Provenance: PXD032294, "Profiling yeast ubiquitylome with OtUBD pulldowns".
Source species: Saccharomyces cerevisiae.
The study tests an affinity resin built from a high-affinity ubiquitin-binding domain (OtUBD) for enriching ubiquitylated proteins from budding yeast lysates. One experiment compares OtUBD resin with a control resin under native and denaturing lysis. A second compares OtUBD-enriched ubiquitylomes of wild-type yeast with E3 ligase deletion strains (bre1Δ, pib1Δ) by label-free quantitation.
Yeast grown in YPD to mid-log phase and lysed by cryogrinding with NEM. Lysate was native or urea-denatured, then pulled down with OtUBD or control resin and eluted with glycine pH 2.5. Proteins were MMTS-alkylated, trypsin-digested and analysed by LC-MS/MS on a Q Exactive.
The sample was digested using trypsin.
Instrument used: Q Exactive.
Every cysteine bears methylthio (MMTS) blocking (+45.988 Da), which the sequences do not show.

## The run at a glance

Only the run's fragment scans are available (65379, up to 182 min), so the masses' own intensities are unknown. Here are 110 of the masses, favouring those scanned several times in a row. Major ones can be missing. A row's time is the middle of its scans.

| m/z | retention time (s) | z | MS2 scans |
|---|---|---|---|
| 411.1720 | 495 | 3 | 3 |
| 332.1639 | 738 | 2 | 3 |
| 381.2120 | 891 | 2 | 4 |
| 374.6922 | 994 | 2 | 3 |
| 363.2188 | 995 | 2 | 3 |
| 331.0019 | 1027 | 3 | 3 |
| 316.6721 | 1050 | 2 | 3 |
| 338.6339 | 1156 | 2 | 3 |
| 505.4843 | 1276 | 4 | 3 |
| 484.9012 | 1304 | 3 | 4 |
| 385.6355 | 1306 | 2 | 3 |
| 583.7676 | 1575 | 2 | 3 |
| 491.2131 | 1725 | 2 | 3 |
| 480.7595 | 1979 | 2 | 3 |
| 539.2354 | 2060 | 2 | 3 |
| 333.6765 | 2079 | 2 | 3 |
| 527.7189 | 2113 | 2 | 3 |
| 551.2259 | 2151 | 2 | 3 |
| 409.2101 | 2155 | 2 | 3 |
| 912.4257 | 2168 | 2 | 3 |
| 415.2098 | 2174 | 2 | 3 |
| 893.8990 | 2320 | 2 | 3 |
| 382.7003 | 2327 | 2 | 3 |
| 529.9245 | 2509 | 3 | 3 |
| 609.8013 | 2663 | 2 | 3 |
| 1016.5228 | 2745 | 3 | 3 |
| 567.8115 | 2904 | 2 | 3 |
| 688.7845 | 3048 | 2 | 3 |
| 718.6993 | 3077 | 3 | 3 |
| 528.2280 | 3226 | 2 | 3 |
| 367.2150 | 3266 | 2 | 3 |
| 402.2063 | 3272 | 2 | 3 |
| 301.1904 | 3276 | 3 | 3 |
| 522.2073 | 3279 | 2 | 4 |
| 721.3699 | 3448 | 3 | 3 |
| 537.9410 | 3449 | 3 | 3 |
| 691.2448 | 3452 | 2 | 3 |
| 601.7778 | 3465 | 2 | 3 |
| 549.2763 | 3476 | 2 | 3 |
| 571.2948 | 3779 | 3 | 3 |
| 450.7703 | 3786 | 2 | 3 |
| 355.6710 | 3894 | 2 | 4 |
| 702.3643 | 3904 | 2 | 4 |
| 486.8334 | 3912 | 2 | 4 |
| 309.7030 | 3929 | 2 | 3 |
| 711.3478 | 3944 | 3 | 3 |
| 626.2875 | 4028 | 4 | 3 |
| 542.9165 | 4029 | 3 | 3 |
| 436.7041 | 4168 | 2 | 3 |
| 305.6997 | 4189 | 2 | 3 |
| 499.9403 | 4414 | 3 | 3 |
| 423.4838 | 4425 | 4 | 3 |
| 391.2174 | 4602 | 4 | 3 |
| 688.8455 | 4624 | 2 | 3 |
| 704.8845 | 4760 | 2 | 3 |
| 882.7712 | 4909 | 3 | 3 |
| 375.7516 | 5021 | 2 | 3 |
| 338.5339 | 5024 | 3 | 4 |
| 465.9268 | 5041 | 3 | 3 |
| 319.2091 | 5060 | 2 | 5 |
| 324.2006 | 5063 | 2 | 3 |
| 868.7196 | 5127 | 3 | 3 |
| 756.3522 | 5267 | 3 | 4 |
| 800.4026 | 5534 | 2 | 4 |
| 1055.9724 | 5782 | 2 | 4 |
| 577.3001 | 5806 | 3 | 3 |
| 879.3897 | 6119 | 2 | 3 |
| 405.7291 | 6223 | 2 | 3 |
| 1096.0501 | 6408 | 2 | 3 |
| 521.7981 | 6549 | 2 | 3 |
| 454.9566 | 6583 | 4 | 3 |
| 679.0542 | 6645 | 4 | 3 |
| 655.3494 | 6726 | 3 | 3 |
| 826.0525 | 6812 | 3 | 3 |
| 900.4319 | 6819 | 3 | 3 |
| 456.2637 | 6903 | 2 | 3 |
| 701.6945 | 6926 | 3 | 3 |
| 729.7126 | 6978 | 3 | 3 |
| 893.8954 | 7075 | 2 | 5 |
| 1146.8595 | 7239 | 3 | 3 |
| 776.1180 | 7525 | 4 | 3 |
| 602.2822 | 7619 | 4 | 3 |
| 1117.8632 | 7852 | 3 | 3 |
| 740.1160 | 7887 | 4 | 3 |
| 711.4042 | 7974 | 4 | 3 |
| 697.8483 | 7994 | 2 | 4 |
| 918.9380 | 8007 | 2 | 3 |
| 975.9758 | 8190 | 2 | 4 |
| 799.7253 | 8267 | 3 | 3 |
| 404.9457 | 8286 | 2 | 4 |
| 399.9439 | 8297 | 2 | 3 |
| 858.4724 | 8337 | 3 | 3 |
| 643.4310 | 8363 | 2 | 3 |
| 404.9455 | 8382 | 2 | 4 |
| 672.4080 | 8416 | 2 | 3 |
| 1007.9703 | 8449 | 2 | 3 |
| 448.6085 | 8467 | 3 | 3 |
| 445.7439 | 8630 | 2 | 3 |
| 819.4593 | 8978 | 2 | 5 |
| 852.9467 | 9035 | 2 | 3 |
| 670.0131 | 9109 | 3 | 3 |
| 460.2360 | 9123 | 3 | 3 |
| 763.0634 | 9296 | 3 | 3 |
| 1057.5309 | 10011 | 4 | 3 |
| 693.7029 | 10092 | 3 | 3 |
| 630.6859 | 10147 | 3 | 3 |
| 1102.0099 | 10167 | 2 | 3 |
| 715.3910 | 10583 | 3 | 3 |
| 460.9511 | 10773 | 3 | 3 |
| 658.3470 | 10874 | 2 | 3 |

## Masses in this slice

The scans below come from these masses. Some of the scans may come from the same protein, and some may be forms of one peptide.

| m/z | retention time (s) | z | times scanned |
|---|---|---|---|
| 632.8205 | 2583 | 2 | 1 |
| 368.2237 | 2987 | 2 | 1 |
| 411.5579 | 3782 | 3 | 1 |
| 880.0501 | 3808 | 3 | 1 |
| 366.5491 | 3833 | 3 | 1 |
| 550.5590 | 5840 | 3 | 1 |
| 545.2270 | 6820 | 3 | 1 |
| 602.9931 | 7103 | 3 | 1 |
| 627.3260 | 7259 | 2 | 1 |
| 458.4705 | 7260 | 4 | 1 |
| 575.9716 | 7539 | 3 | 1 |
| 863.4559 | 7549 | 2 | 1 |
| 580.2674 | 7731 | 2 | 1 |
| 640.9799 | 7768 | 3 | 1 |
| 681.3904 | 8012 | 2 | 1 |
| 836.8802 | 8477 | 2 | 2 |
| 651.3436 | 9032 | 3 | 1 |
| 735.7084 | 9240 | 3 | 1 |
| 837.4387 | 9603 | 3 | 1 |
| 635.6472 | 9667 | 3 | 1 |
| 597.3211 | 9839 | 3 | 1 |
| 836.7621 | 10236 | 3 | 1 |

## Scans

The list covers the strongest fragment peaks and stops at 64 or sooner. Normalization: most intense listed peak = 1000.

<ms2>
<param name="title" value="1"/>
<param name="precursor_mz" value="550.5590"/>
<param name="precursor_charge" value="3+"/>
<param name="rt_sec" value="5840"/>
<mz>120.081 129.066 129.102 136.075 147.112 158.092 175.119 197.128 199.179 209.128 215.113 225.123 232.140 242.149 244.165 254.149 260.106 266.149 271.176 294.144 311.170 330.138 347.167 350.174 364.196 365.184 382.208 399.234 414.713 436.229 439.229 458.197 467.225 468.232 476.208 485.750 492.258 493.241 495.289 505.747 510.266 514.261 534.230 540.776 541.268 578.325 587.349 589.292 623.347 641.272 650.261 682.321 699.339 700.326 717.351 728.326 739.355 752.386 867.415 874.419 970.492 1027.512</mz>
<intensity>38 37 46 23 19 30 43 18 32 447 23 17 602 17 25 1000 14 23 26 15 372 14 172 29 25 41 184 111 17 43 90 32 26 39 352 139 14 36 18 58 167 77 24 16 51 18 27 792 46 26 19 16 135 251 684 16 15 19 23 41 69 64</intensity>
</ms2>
Suggested sequence: NHIM[+15.9949]EPCIECQPK 90%
From: RING-box protein HRT1 (HRT1, Q08273)
Fragment annotation:
129.102	y_1-H2O
147.112	y_1
244.165	y_2
641.272	b_5
650.261	y_5

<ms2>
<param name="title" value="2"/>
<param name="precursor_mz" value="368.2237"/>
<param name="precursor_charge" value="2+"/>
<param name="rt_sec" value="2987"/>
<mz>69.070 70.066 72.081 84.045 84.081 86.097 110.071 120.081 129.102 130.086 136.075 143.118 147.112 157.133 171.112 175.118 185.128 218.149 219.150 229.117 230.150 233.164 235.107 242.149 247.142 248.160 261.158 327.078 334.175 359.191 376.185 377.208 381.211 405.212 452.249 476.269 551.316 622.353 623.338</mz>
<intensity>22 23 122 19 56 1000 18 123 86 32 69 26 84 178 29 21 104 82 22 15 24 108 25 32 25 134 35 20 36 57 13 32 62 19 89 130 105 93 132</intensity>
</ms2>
Suggested sequence: LAVAYAK 99%
From: eIF-2-alpha kinase activator GCN1 (GCN1, P33892)
Fragment annotation:
72.081	imm. V
84.081	imm. K-NH3
86.097	imm. L/I
129.102	y_1-H2O
130.086	y_1-NH3
136.075	imm. Y
143.118	internal AV-CO
147.112	y_1
157.133	a_2
171.112	internal AV
185.128	b_2
218.149	y_2
235.107	internal AY
242.149	internal AVA
334.175	internal VAY
381.211	y_3
405.212	internal AVAY
452.249	y_4
551.316	y_5
622.353	y_6

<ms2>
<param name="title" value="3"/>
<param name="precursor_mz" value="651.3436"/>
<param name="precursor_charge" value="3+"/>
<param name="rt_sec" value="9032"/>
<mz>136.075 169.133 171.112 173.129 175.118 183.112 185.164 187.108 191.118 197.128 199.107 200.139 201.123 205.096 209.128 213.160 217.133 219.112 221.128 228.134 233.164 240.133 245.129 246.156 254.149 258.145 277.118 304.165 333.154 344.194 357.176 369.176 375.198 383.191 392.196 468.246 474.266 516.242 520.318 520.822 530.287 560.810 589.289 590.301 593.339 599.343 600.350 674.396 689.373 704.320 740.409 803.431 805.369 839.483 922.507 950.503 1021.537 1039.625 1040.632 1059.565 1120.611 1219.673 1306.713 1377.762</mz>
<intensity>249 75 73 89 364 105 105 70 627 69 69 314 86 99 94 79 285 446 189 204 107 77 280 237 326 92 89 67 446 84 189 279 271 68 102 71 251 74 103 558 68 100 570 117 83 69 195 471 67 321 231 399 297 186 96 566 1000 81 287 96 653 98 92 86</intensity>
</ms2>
Suggested sequence: FANLEASVVAFEGSINKR 99%
From: Signal recognition particle receptor subunit beta (SRP102, P36057)
Fragment annotation:
171.112	internal VA
173.129	internal SI-CO
175.118	y_1
183.112	internal SI-H2O
187.108	internal SV
191.118	a_2
200.139	internal NL-CO
201.123	internal SI
209.128	y_3²⁺
219.112	b_2
228.134	internal NL
240.133	internal ASV-H2O
258.145	internal ASV
277.118	internal FE
333.154	b_3
357.176	internal NLE
560.810	y_10²⁺
600.350	y_5-NH3
674.396	y_6
689.373	y_13²⁺
803.431	y_7
950.503	y_8
1021.537	y_9
1120.611	y_10
1219.673	y_11
1306.713	y_12
1377.762	y_13

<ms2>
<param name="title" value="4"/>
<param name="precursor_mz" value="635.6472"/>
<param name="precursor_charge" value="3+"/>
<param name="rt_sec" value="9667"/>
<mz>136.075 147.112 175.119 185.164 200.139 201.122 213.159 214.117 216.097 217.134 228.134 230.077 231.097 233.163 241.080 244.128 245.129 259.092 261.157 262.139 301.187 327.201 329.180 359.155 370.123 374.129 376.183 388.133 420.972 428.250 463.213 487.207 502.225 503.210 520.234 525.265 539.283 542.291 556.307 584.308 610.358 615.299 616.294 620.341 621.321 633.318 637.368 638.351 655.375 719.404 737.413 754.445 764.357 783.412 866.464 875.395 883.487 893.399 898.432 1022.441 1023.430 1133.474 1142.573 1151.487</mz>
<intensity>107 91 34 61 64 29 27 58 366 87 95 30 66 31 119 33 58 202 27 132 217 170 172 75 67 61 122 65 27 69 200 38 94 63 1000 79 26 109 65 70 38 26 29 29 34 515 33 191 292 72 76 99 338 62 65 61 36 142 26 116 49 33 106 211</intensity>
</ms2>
Suggested sequence: TNIVNLVEEEMLGSNDK 99%
From: eIF-2-alpha kinase activator GCN1 (GCN1, P33892)
Fragment annotation:
147.112	y_1
185.164	internal IV-CO
200.139	internal NI-CO
213.159	internal IV
214.117	internal VN
216.097	b_2
217.134	internal ML-CO
228.134	internal NI
230.077	internal ND
231.097	internal EE-CO
241.080	internal EE-H2O
244.128	y_2-H2O
245.129	internal ML
259.092	internal EE
262.139	y_2
301.187	a_3
327.201	internal NIV
329.180	b_3
359.155	y_3-NH3
370.123	internal EEE-H2O
374.129	internal GSND
376.183	y_3
388.133	internal EEE
428.250	b_4
463.213	y_4
502.225	y_5-H2O
503.210	y_5-NH3
520.234	y_5
525.265	b_5-NH3
542.291	b_5
616.294	y_6-NH3
633.318	y_6
637.368	b_6-H2O
638.351	b_6-NH3
655.375	b_6
737.413	b_7-NH3
754.445	b_7
764.357	y_7
866.464	b_8-NH3
875.395	y_8-H2O
883.487	b_8
893.399	y_8
1022.441	y_9
1133.474	y_10-H2O
1151.487	y_10

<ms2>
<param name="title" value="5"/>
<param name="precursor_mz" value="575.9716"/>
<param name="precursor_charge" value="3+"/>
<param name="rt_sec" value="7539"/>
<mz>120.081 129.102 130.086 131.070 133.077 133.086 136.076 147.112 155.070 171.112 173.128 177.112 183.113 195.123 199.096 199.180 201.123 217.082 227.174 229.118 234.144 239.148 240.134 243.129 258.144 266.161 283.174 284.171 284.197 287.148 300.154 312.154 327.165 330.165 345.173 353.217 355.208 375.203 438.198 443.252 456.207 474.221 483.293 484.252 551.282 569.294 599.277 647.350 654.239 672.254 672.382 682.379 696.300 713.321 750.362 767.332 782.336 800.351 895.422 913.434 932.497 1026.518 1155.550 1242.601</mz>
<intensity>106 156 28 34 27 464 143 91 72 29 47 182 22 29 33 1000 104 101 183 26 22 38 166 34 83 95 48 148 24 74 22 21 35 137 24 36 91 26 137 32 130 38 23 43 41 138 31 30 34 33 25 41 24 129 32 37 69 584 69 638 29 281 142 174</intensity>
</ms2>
Suggested sequence: LIGSLSEILSNDEAHK 99%
From: eIF-2-alpha kinase activator GCN1 (GCN1, P33892)
Fragment annotation:
129.102	y_1-H2O
130.086	y_1-NH3
147.112	y_1
171.112	internal IG
173.128	internal SL-CO
183.113	internal SL-H2O
199.180	a_2
201.123	internal SL
217.082	internal SE
227.174	b_2
240.134	internal IGS-H2O
258.144	internal IGS
266.161	y_2-H2O
284.171	y_2
284.197	b_3
312.154	internal LSE-H2O
330.165	internal LSE
345.173	internal GSLS
353.217	b_4-H2O
355.208	y_3
443.252	internal LSEI
484.252	y_4
599.277	y_5
682.379	b_7-H2O
713.321	y_6
750.362	y_14²⁺
782.336	y_7-H2O
800.351	y_7
895.422	y_8-H2O
913.434	y_8
1026.518	y_9
1155.550	y_10
1242.601	y_11

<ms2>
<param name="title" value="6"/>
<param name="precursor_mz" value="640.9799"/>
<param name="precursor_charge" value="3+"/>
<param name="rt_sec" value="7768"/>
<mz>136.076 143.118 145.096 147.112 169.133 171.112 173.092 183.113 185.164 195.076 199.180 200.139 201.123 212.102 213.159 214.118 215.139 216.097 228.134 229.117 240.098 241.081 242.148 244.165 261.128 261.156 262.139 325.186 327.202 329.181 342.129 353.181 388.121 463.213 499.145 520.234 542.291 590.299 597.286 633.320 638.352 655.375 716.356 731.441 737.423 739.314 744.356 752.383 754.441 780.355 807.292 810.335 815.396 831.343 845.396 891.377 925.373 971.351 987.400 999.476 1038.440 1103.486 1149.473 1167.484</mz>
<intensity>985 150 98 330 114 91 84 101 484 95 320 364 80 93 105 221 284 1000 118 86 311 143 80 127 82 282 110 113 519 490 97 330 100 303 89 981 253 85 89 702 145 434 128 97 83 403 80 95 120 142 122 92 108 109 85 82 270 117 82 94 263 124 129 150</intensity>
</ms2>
Against scan 4, the neutral mass is about 16.00 Da heavier. Shared peaks include scan 4's b_5, b_6, b_7, y_1, y_2, y_4, y_5 and y_6. Moved by the same mass: that scan's y_7 to 780.355, y_9 to 1038.440, y_10 to 1167.484.
Suggested sequence: TNIVNLVEEEM[+15.9949]LGSNDK 99%
From: eIF-2-alpha kinase activator GCN1 (GCN1, P33892)
Fragment annotation:
143.118	internal LG-CO
147.112	y_1
171.112	internal LG
185.164	internal IV-CO
200.139	internal NI-CO
201.123	internal VE-CO
213.159	internal IV
214.118	internal VN
216.097	b_2
228.134	internal NI
229.117	internal VE
261.128	internal M[+15.9949]L
262.139	y_2
327.202	internal NIV
329.181	b_3
463.213	y_4
520.234	y_5
542.291	b_5
633.320	y_6
638.352	b_6-NH3
655.375	b_6
716.356	y_7-CH4SO
737.423	b_7-NH3
754.441	b_7
780.355	y_7
845.396	y_8-CH4SO
891.377	y_8-H2O
1038.440	y_9
1103.486	y_10-CH4SO
1149.473	y_10-H2O
1167.484	y_10

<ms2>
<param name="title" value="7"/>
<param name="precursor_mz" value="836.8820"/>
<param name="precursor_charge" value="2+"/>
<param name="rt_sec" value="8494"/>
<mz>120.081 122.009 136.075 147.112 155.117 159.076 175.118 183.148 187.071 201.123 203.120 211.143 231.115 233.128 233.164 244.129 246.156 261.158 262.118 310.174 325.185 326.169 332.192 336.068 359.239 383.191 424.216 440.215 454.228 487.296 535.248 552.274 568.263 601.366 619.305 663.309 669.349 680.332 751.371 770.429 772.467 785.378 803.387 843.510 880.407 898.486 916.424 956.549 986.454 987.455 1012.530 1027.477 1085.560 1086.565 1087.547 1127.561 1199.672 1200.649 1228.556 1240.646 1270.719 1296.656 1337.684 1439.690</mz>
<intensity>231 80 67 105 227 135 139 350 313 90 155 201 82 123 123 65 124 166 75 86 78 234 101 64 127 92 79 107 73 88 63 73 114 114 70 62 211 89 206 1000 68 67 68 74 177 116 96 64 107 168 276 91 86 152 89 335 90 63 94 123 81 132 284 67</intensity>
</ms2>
Suggested sequence: DACPLDNQPWQLAR 99%
From: RING-box protein HRT1 (HRT1, Q08273)
Fragment annotation:
159.076	a_2
175.118	y_1
187.071	b_2
246.156	y_2
326.169	internal PLD
336.068	b_3
359.239	y_3
440.215	internal PLDN
487.296	y_4
669.349	y_11²⁺
770.429	y_6
898.486	y_7
1012.530	y_8
1127.561	y_9
1240.646	y_10
1337.684	y_11

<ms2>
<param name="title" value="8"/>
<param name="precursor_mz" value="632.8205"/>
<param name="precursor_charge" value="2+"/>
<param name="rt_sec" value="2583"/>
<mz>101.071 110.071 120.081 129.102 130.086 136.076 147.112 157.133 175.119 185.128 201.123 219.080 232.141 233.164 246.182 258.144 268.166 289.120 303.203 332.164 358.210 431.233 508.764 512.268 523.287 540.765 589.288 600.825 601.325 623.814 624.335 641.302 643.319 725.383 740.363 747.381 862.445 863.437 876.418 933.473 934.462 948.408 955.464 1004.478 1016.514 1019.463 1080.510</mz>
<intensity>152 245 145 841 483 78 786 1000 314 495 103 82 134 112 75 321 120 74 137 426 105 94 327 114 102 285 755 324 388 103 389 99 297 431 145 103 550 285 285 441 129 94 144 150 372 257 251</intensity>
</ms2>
Suggested sequence: AIM[+15.9949]AHTTGYGVK 99%
From: eIF-2-alpha kinase activator GCN1 (GCN1, P33892)
Fragment annotation:
110.071	imm. H
129.102	y_1-H2O
130.086	y_1-NH3
136.076	imm. Y
147.112	y_1
157.133	a_2
185.128	b_2
219.080	internal M[+15.9949]A
246.182	y_2
268.166	b_3-CH4SO
303.203	y_3
332.164	b_3
508.764	y_10-CH4SO²⁺
523.287	y_5
540.765	y_10²⁺
600.825	p-CH4SO²⁺
601.325	p-CH4SO²⁺ isotope
623.814	p-H2O²⁺
624.335	y_6
641.302	b_6
725.383	y_7
862.445	y_8
933.473	y_9
955.464	b_10-CH4SO
1016.514	y_10-CH4SO
1019.463	b_10
1080.510	y_10

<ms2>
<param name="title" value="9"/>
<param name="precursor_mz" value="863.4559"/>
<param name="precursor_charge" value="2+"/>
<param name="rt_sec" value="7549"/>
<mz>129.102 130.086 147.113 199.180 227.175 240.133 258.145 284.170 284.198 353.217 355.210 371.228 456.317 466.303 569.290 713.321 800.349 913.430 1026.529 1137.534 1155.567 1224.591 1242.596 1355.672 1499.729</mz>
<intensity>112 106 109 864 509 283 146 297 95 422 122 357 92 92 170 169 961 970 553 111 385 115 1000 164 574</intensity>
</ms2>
The same neutral mass as scan 5, in a different charge state and at about the same time. The peaks in common include scan 5's y_2, y_3, y_6, y_7, y_8, y_9, y_10 and y_11.
Suggested sequence: LIGSLSEILSNDEAHK 99%
From: eIF-2-alpha kinase activator GCN1 (GCN1, P33892)
Fragment annotation:
129.102	y_1-H2O
130.086	y_1-NH3
147.113	y_1
199.180	a_2
227.175	b_2
240.133	internal IGS-H2O
258.145	internal IGS
284.170	y_2
284.198	b_3
353.217	b_4-H2O
355.210	y_3
371.228	b_4
466.303	b_5-H2O
569.290	y_10-H2O²⁺
713.321	y_6
800.349	y_7
913.430	y_8
1026.529	y_9
1137.534	y_10-H2O
1155.567	y_10
1224.591	y_11-H2O
1242.596	y_11
1355.672	y_12
1499.729	y_14

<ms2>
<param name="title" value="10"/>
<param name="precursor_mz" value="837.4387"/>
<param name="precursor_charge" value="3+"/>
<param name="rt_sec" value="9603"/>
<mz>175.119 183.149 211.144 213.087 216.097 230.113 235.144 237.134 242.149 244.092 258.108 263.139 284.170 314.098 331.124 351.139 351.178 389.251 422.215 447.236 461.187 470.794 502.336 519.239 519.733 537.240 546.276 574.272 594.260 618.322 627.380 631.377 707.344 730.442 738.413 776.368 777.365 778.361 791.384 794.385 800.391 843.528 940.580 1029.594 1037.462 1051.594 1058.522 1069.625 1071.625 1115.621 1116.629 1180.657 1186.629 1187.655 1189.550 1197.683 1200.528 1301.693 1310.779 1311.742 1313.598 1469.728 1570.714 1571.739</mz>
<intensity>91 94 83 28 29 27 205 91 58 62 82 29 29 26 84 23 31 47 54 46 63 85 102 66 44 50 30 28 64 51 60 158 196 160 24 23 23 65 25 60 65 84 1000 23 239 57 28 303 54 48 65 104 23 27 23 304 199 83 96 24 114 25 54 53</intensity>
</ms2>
Suggested sequence: VHNAN[+0.9840]GISQDYLQEPLVELLTR 98%
From: eIF-2-alpha kinase activator GCN1 (GCN1, P33892)
Fragment annotation:
175.119	y_1
183.149	internal PL-CO
211.144	internal PL
216.097	internal SQ
230.113	internal QE-CO
237.134	b_2
242.149	internal LQ
244.092	internal QD
258.108	internal QE
331.124	internal SQD
351.178	b_3
389.251	y_3
422.215	b_4
470.794	y_8²⁺
502.336	y_4
519.239	b_10²⁺
537.240	b_5
594.260	b_6
631.377	y_5
707.344	b_7
730.442	y_6
776.368	b_8-H2O
794.385	b_8
843.528	y_7
940.580	y_8
1037.462	b_10
1069.625	y_9
1180.657	y_10-NH3
1197.683	y_10
1200.528	b_11
1310.779	y_11
1313.598	b_12
1570.714	b_14

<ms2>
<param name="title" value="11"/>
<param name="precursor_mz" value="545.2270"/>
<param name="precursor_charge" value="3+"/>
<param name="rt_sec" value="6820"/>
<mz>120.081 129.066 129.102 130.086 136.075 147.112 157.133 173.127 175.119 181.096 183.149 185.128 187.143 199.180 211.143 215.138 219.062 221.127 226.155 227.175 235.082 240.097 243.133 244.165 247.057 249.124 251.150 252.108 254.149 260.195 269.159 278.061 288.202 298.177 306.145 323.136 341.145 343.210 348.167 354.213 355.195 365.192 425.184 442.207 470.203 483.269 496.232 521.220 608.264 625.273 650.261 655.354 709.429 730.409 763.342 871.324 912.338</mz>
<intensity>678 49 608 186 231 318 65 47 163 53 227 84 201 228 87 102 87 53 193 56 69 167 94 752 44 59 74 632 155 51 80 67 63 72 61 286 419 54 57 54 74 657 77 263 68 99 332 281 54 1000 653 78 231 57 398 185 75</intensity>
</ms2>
Compared with scan 1, this peptide measures about 16.00 Da lighter. Recurring here: that scan's y_1, y_2 and y_5. Moved by the same mass: that scan's b_5 to 625.273.
Suggested sequence: NHIMEPCIECQPK 99%
From: RING-box protein HRT1 (HRT1, Q08273)
Fragment annotation:
129.102	y_1-H2O
130.086	y_1-NH3
147.112	y_1
215.138	internal IE-CO
219.062	internal PC-CO
226.155	y_2-H2O
235.082	b_2-NH3
243.133	internal IE
244.165	y_2
247.057	internal PC
251.150	internal HI
252.108	b_2
278.061	internal CQ
348.167	b_3-NH3
354.213	y_3-H2O
355.195	y_3-NH3
365.192	b_3
496.232	b_4
521.220	y_4
625.273	b_5
650.261	y_5
763.342	y_6
871.324	b_7
912.338	y_7

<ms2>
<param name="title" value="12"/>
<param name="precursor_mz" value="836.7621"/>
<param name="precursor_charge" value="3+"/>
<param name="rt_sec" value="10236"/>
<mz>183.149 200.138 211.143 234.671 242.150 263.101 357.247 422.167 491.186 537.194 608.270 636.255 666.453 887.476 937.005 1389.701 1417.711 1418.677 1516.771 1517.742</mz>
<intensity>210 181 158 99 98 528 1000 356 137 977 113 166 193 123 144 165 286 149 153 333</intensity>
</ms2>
Suggested sequence: [-17.0265]-QYFDVVGPSVFSCLRDPVIPIK 90%
From: eIF-2-alpha kinase activator GCN1 (GCN1, P33892)
Fragment annotation:
183.149	internal IP-CO
211.143	internal IP
263.101	internal FD
357.247	y_3
422.167	b_3
537.194	b_4
608.270	a_5
636.255	b_5
666.453	y_6
887.476	y_16²⁺
937.005	y_17²⁺

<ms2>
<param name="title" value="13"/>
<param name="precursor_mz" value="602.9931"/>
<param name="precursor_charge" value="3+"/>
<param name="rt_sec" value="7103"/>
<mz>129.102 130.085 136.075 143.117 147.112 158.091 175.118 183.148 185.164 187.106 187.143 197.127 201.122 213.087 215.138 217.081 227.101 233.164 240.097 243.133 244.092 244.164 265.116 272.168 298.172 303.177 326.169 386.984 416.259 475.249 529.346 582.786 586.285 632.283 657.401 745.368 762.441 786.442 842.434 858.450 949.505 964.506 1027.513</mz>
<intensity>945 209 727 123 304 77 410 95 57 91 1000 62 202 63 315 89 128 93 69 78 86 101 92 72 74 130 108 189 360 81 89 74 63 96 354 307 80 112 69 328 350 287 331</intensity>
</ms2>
Suggested sequence: KADTDTLLYEQIIQR 99%
From: SWI/SNF chromatin-remodeling complex subunit SNF5 (SNF5, P18480)
Fragment annotation:
136.075	imm. Y
158.091	y_1-NH3
175.118	y_1
303.177	y_2
416.259	y_3
529.346	y_4
632.283	b_6
657.401	y_5
745.368	b_7
786.442	y_6
858.450	b_8
949.505	y_7

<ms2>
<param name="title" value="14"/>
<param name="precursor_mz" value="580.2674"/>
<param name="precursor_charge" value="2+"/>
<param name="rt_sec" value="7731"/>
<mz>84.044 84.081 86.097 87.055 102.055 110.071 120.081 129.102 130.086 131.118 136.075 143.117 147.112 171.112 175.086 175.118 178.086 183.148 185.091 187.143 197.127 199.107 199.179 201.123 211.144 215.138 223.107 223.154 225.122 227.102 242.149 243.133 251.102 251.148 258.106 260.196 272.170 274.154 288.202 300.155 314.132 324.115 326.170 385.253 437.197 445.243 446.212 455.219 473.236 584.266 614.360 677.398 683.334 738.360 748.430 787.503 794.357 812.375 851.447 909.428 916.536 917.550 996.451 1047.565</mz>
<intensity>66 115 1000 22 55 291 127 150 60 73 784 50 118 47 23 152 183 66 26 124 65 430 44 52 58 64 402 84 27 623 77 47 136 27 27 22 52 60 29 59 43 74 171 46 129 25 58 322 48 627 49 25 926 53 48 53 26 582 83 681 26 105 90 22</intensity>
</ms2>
Suggested sequence: YSPEVFICR 99%
From: eIF-2-alpha kinase activator GCN1 (GCN1, P33892)
Fragment annotation:
84.044	imm. E-H2O
86.097	imm. L/I
102.055	imm. E
120.081	imm. F
136.075	imm. Y
175.118	y_1
185.091	internal SP
199.107	internal PE-CO
223.107	a_2
227.102	internal PE
251.102	b_2
314.132	internal SPE
324.115	y_2
326.170	internal PEV
437.197	y_3
446.212	y_7-H2O²⁺
455.219	y_7²⁺
473.236	internal PEVF
584.266	y_4
683.334	y_5
794.357	y_6-H2O
812.375	y_6
909.428	y_7
996.451	y_8

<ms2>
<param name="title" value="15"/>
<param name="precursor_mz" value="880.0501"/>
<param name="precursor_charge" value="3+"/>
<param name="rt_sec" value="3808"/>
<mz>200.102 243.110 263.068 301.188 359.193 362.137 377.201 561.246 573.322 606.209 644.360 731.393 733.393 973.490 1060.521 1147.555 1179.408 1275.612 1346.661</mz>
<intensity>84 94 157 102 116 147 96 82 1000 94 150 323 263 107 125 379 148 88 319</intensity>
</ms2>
Suggested sequence: M[+15.9949]DVDEDESQNIAQSSNQSAPVETK 99%
From: RING-box protein HRT1 (HRT1, Q08273)
Fragment annotation:
200.102	internal AQ
243.110	internal QN
263.068	b_2
359.193	y_3-H2O
362.137	b_3
377.201	y_3
573.322	y_5
606.209	b_5
644.360	y_6
731.393	y_7
973.490	y_9
1060.521	y_10
1147.555	y_11
1179.408	b_10
1275.612	y_12
1346.661	y_13

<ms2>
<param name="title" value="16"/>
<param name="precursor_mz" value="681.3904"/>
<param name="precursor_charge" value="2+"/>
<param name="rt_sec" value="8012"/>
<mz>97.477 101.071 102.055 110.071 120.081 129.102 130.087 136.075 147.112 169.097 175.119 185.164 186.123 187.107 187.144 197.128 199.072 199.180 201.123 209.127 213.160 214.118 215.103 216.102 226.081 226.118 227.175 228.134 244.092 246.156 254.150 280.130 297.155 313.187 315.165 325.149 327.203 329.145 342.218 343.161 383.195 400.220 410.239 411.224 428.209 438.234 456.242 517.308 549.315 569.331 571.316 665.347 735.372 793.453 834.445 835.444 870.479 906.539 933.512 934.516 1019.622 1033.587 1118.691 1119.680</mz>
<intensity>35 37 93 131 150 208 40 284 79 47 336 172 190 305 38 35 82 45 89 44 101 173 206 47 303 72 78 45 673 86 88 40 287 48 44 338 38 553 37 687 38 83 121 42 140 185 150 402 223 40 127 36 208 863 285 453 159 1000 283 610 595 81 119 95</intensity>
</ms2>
Suggested sequence: ENVIILYGTLAR 99%
From: eIF-2-alpha kinase activator GCN1 (GCN1, P33892)
Fragment annotation:
102.055	a_1
136.075	imm. Y
175.119	y_1
185.164	internal VI-CO
186.123	internal NV-CO
199.180	internal II-CO
213.160	internal VI
214.118	internal NV
226.081	b_2-H2O
227.175	internal II
244.092	b_2
246.156	y_2
315.165	a_3
325.149	b_3-H2O
327.203	internal NVI
343.161	b_3
438.234	b_4-H2O
456.242	b_4
517.308	y_5
569.331	b_5
793.453	y_7
906.539	y_8
1019.622	y_9
1118.691	y_10

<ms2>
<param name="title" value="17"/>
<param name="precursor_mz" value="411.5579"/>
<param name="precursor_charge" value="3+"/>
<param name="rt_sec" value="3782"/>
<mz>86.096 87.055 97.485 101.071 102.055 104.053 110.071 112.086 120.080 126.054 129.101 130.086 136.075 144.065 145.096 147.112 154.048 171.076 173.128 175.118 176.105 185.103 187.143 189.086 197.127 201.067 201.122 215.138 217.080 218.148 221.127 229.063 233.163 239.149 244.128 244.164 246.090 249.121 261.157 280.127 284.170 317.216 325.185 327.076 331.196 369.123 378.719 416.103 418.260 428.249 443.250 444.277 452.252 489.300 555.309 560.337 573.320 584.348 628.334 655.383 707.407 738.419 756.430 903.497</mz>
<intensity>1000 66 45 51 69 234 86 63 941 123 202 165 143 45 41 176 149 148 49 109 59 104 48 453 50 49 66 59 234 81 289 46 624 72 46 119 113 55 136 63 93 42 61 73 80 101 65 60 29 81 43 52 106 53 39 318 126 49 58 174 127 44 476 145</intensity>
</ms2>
Suggested sequence: SELFTARPPSK 99%
From: Signal recognition particle receptor subunit beta (SRP102, P36057)
Fragment annotation:
86.096	imm. L/I
102.055	imm. E
112.086	imm. R-NH3
120.080	imm. F
129.101	y_1-H2O
130.086	y_1-NH3
147.112	y_1
189.086	a_2
217.080	b_2
221.127	internal FT-CO
233.163	internal LF-CO
249.121	internal FT
261.157	internal LF
331.196	y_3
378.719	y_7²⁺
428.249	y_4
443.250	y_8-H2O²⁺
452.252	y_8²⁺
573.320	y_10²⁺
584.348	y_5
655.383	y_6
738.419	y_7-H2O
756.430	y_7
903.497	y_8

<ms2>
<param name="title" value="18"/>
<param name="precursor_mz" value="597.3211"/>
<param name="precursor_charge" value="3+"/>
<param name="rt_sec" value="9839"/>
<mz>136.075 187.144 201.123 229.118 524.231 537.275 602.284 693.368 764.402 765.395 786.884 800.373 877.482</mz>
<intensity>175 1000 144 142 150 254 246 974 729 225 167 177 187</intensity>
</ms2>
Suggested sequence: LDEMLPTILAGVTNFR 90%
From: eIF-2-alpha kinase activator GCN1 (GCN1, P33892)
Fragment annotation:
201.123	a_2
229.118	b_2
537.275	y_4
602.284	b_5
693.368	y_6
764.402	y_7
800.373	b_7
877.482	y_8

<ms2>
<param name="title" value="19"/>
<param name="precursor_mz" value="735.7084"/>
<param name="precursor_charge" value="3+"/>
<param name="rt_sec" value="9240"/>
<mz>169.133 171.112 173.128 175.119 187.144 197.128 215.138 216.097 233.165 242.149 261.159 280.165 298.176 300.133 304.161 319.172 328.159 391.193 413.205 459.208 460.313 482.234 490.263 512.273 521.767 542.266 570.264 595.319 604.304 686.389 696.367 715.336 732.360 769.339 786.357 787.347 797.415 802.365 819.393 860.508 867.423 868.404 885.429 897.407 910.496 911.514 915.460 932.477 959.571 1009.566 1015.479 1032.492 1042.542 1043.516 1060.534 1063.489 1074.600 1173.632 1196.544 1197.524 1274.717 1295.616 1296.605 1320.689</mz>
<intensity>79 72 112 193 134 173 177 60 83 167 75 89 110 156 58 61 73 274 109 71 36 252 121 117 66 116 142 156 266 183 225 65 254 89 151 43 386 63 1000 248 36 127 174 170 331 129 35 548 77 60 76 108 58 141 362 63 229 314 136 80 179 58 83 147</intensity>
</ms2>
Suggested sequence: LTEDVNNVFLQLSQNVSER 99%
From: eIF-2-alpha kinase activator GCN1 (GCN1, P33892)
Fragment annotation:
175.119	y_1
187.144	a_2
197.128	b_2-H2O
215.138	b_2
216.097	internal SQ
233.165	internal FL-CO
242.149	internal LQ
261.159	internal FL
304.161	y_2
328.159	internal VNN
391.193	y_3
459.208	b_4
490.263	y_4
521.767	y_9-H2O²⁺
604.304	y_5
715.336	y_6-NH3
732.360	y_6
769.339	b_7-NH3
786.357	b_7
802.365	y_7-NH3
819.393	y_7
867.423	b_8-H2O
868.404	b_8-NH3
885.429	b_8
915.460	y_8-NH3
932.477	y_8
1015.479	b_9-NH3
1032.492	b_9
1043.516	y_9-NH3
1060.534	y_9
1320.689	y_11

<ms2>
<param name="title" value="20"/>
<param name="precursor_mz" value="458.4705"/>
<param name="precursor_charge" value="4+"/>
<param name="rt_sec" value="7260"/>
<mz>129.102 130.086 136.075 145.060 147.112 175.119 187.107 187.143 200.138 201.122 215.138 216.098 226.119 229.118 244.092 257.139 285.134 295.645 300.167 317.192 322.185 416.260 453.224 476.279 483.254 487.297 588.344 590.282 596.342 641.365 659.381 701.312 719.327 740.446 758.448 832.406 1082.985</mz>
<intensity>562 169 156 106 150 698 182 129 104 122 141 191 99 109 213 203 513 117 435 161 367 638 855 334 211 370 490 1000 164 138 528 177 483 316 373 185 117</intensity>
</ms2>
Suggested sequence: HFKDVEENLEHMFR 99%
From: Cytoplasmic 60S subunit biogenesis factor REI1 (REI1, P38344)
Fragment annotation:
175.119	y_1
201.122	internal VE-CO
216.098	internal EN-CO
229.118	internal VE
244.092	internal EN
257.139	a_2
285.134	b_2
295.645	y_4²⁺
322.185	y_2
453.224	y_3
590.282	y_4
701.312	y_5-H2O
719.327	y_5
832.406	y_6

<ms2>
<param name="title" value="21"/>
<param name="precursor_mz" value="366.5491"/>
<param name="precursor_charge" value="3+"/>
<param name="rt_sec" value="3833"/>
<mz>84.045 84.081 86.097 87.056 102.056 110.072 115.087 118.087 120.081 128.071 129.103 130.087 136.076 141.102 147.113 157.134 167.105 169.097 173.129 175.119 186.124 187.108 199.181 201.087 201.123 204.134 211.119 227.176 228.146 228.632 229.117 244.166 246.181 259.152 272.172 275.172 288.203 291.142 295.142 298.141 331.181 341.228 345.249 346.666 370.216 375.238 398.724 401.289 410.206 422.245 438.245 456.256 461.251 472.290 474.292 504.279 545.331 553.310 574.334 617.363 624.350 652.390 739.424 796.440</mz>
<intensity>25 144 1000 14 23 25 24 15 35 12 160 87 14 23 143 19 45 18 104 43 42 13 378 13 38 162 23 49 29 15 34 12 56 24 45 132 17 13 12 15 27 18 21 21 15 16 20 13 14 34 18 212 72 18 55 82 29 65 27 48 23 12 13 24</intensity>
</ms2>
Suggested sequence: ARLDPAEVVK 99%
From: eIF-2-alpha kinase activator GCN1 (GCN1, P33892)
Fragment annotation:
84.045	imm. E-H2O
84.081	imm. K-NH3
86.097	imm. L/I
102.056	imm. E
129.103	y_1-H2O
130.087	y_1-NH3
141.102	internal PA-CO
147.113	y_1
169.097	internal PA
173.129	y_3²⁺
201.087	internal AE
201.123	internal LD-CO
211.119	b_2-NH3
228.146	b_2
228.632	b_4²⁺
229.117	internal LD
246.181	y_2
298.141	internal PAE
341.228	b_3
345.249	y_3
438.245	b_4-H2O
456.256	b_4
474.292	y_4
545.331	y_5
553.310	b_5
624.350	b_6

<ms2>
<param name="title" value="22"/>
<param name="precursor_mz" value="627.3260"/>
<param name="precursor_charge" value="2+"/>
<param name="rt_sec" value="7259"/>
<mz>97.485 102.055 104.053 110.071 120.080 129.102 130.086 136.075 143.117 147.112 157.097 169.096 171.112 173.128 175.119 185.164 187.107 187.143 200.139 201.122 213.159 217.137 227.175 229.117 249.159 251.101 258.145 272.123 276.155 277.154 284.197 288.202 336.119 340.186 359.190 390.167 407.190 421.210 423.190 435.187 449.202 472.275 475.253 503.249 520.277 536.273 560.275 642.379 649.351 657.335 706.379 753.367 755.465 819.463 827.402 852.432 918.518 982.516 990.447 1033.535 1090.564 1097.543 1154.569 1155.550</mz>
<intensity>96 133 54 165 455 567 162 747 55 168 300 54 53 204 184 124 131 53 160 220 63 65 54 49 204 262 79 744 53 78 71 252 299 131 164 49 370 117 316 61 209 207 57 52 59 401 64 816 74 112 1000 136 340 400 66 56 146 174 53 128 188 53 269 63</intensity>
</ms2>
Suggested sequence: VGDYLGILM[+15.9949]EK 99%
From: eIF-2-alpha kinase activator GCN1 (GCN1, P33892)
Fragment annotation:
102.055	imm. E
104.053	imm. M
129.102	a_2
130.086	y_1-NH3
136.075	imm. Y
143.117	internal LG-CO
147.112	y_1
157.097	b_2
171.112	internal LG
227.175	internal IL
249.159	internal YL-CO
258.145	y_2-H2O
272.123	b_3
276.155	y_2
277.154	internal YL
284.197	internal LGI
336.119	internal GDY
359.190	y_3-CH4SO
390.167	internal LM[+15.9949]E
407.190	a_4
423.190	y_3
435.187	b_4
449.202	internal GDYL
472.275	y_4-CH4SO
503.249	internal ILM[+15.9949]E
536.273	y_4
642.379	y_6-CH4SO
649.351	y_5
706.379	y_6
755.465	y_7-CH4SO
819.463	y_7
982.516	y_8
1097.543	y_9
1154.569	y_10

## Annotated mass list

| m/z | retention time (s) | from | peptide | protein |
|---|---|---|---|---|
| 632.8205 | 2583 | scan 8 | AIM[+15.9949]AHTTGYGVK | GCN1 |
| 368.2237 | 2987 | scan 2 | LAVAYAK | GCN1 |
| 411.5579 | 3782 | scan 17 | SELFTARPPSK | SRP102 |
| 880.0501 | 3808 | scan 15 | M[+15.9949]DVDEDESQNIAQSSNQSAPVETK | HRT1 |
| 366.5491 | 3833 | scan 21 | ARLDPAEVVK | GCN1 |
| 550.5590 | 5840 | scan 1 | NHIM[+15.9949]EPCIECQPK | HRT1 |
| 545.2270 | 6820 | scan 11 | NHIMEPCIECQPK | HRT1 |
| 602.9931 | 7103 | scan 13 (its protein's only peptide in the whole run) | KADTDTLLYEQIIQR | SNF5 (rests on one peptide) |
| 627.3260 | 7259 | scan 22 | VGDYLGILM[+15.9949]EK | GCN1 |
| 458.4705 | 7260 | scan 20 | HFKDVEENLEHMFR | REI1 |
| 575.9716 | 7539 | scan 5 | LIGSLSEILSNDEAHK | GCN1 |
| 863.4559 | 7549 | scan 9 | LIGSLSEILSNDEAHK | GCN1 |
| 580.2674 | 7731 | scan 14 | YSPEVFICR | GCN1 |
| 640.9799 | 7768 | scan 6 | TNIVNLVEEEM[+15.9949]LGSNDK | GCN1 |
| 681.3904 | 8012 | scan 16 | ENVIILYGTLAR | GCN1 |
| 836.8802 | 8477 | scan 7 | DACPLDNQPWQLAR | HRT1 |
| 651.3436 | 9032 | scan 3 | FANLEASVVAFEGSINKR | SRP102 |
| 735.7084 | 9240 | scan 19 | LTEDVNNVFLQLSQNVSER | GCN1 |
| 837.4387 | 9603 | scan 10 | VHNAN[+0.9840]GISQDYLQEPLVELLTR | GCN1 |
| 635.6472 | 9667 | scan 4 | TNIVNLVEEEMLGSNDK | GCN1 |
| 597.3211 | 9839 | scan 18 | LDEMLPTILAGVTNFR | GCN1 |
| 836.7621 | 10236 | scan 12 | [-17.0265]-QYFDVVGPSVFSCLRDPVIPIK | GCN1 |

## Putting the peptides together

- Scans 1, 7, 11 and 15: 3 peptides of RING-box protein HRT1 (HRT1, Q08273). These scans cover residues 8-31, 60-72 and 105-118 of its 121 residues.
- Scans 2, 4, 5, 6, 8, 9, 10, 12, 14, 16, 18, 19, 21 and 22: 12 peptides of eIF-2-alpha kinase activator GCN1 (GCN1, P33892). These scans cover residues 659-668, 861-879, 894-915, 1070-1078, 1266-1277, 1323-1333, 1435-1446, 1682-1697, 2373-2412 and 2551-2572 of its 2672 residues.
- Scans 3 and 17: 2 peptides of Signal recognition particle receptor subunit beta (SRP102, P36057). These scans cover residues 156-166 and 214-231 of its 244 residues.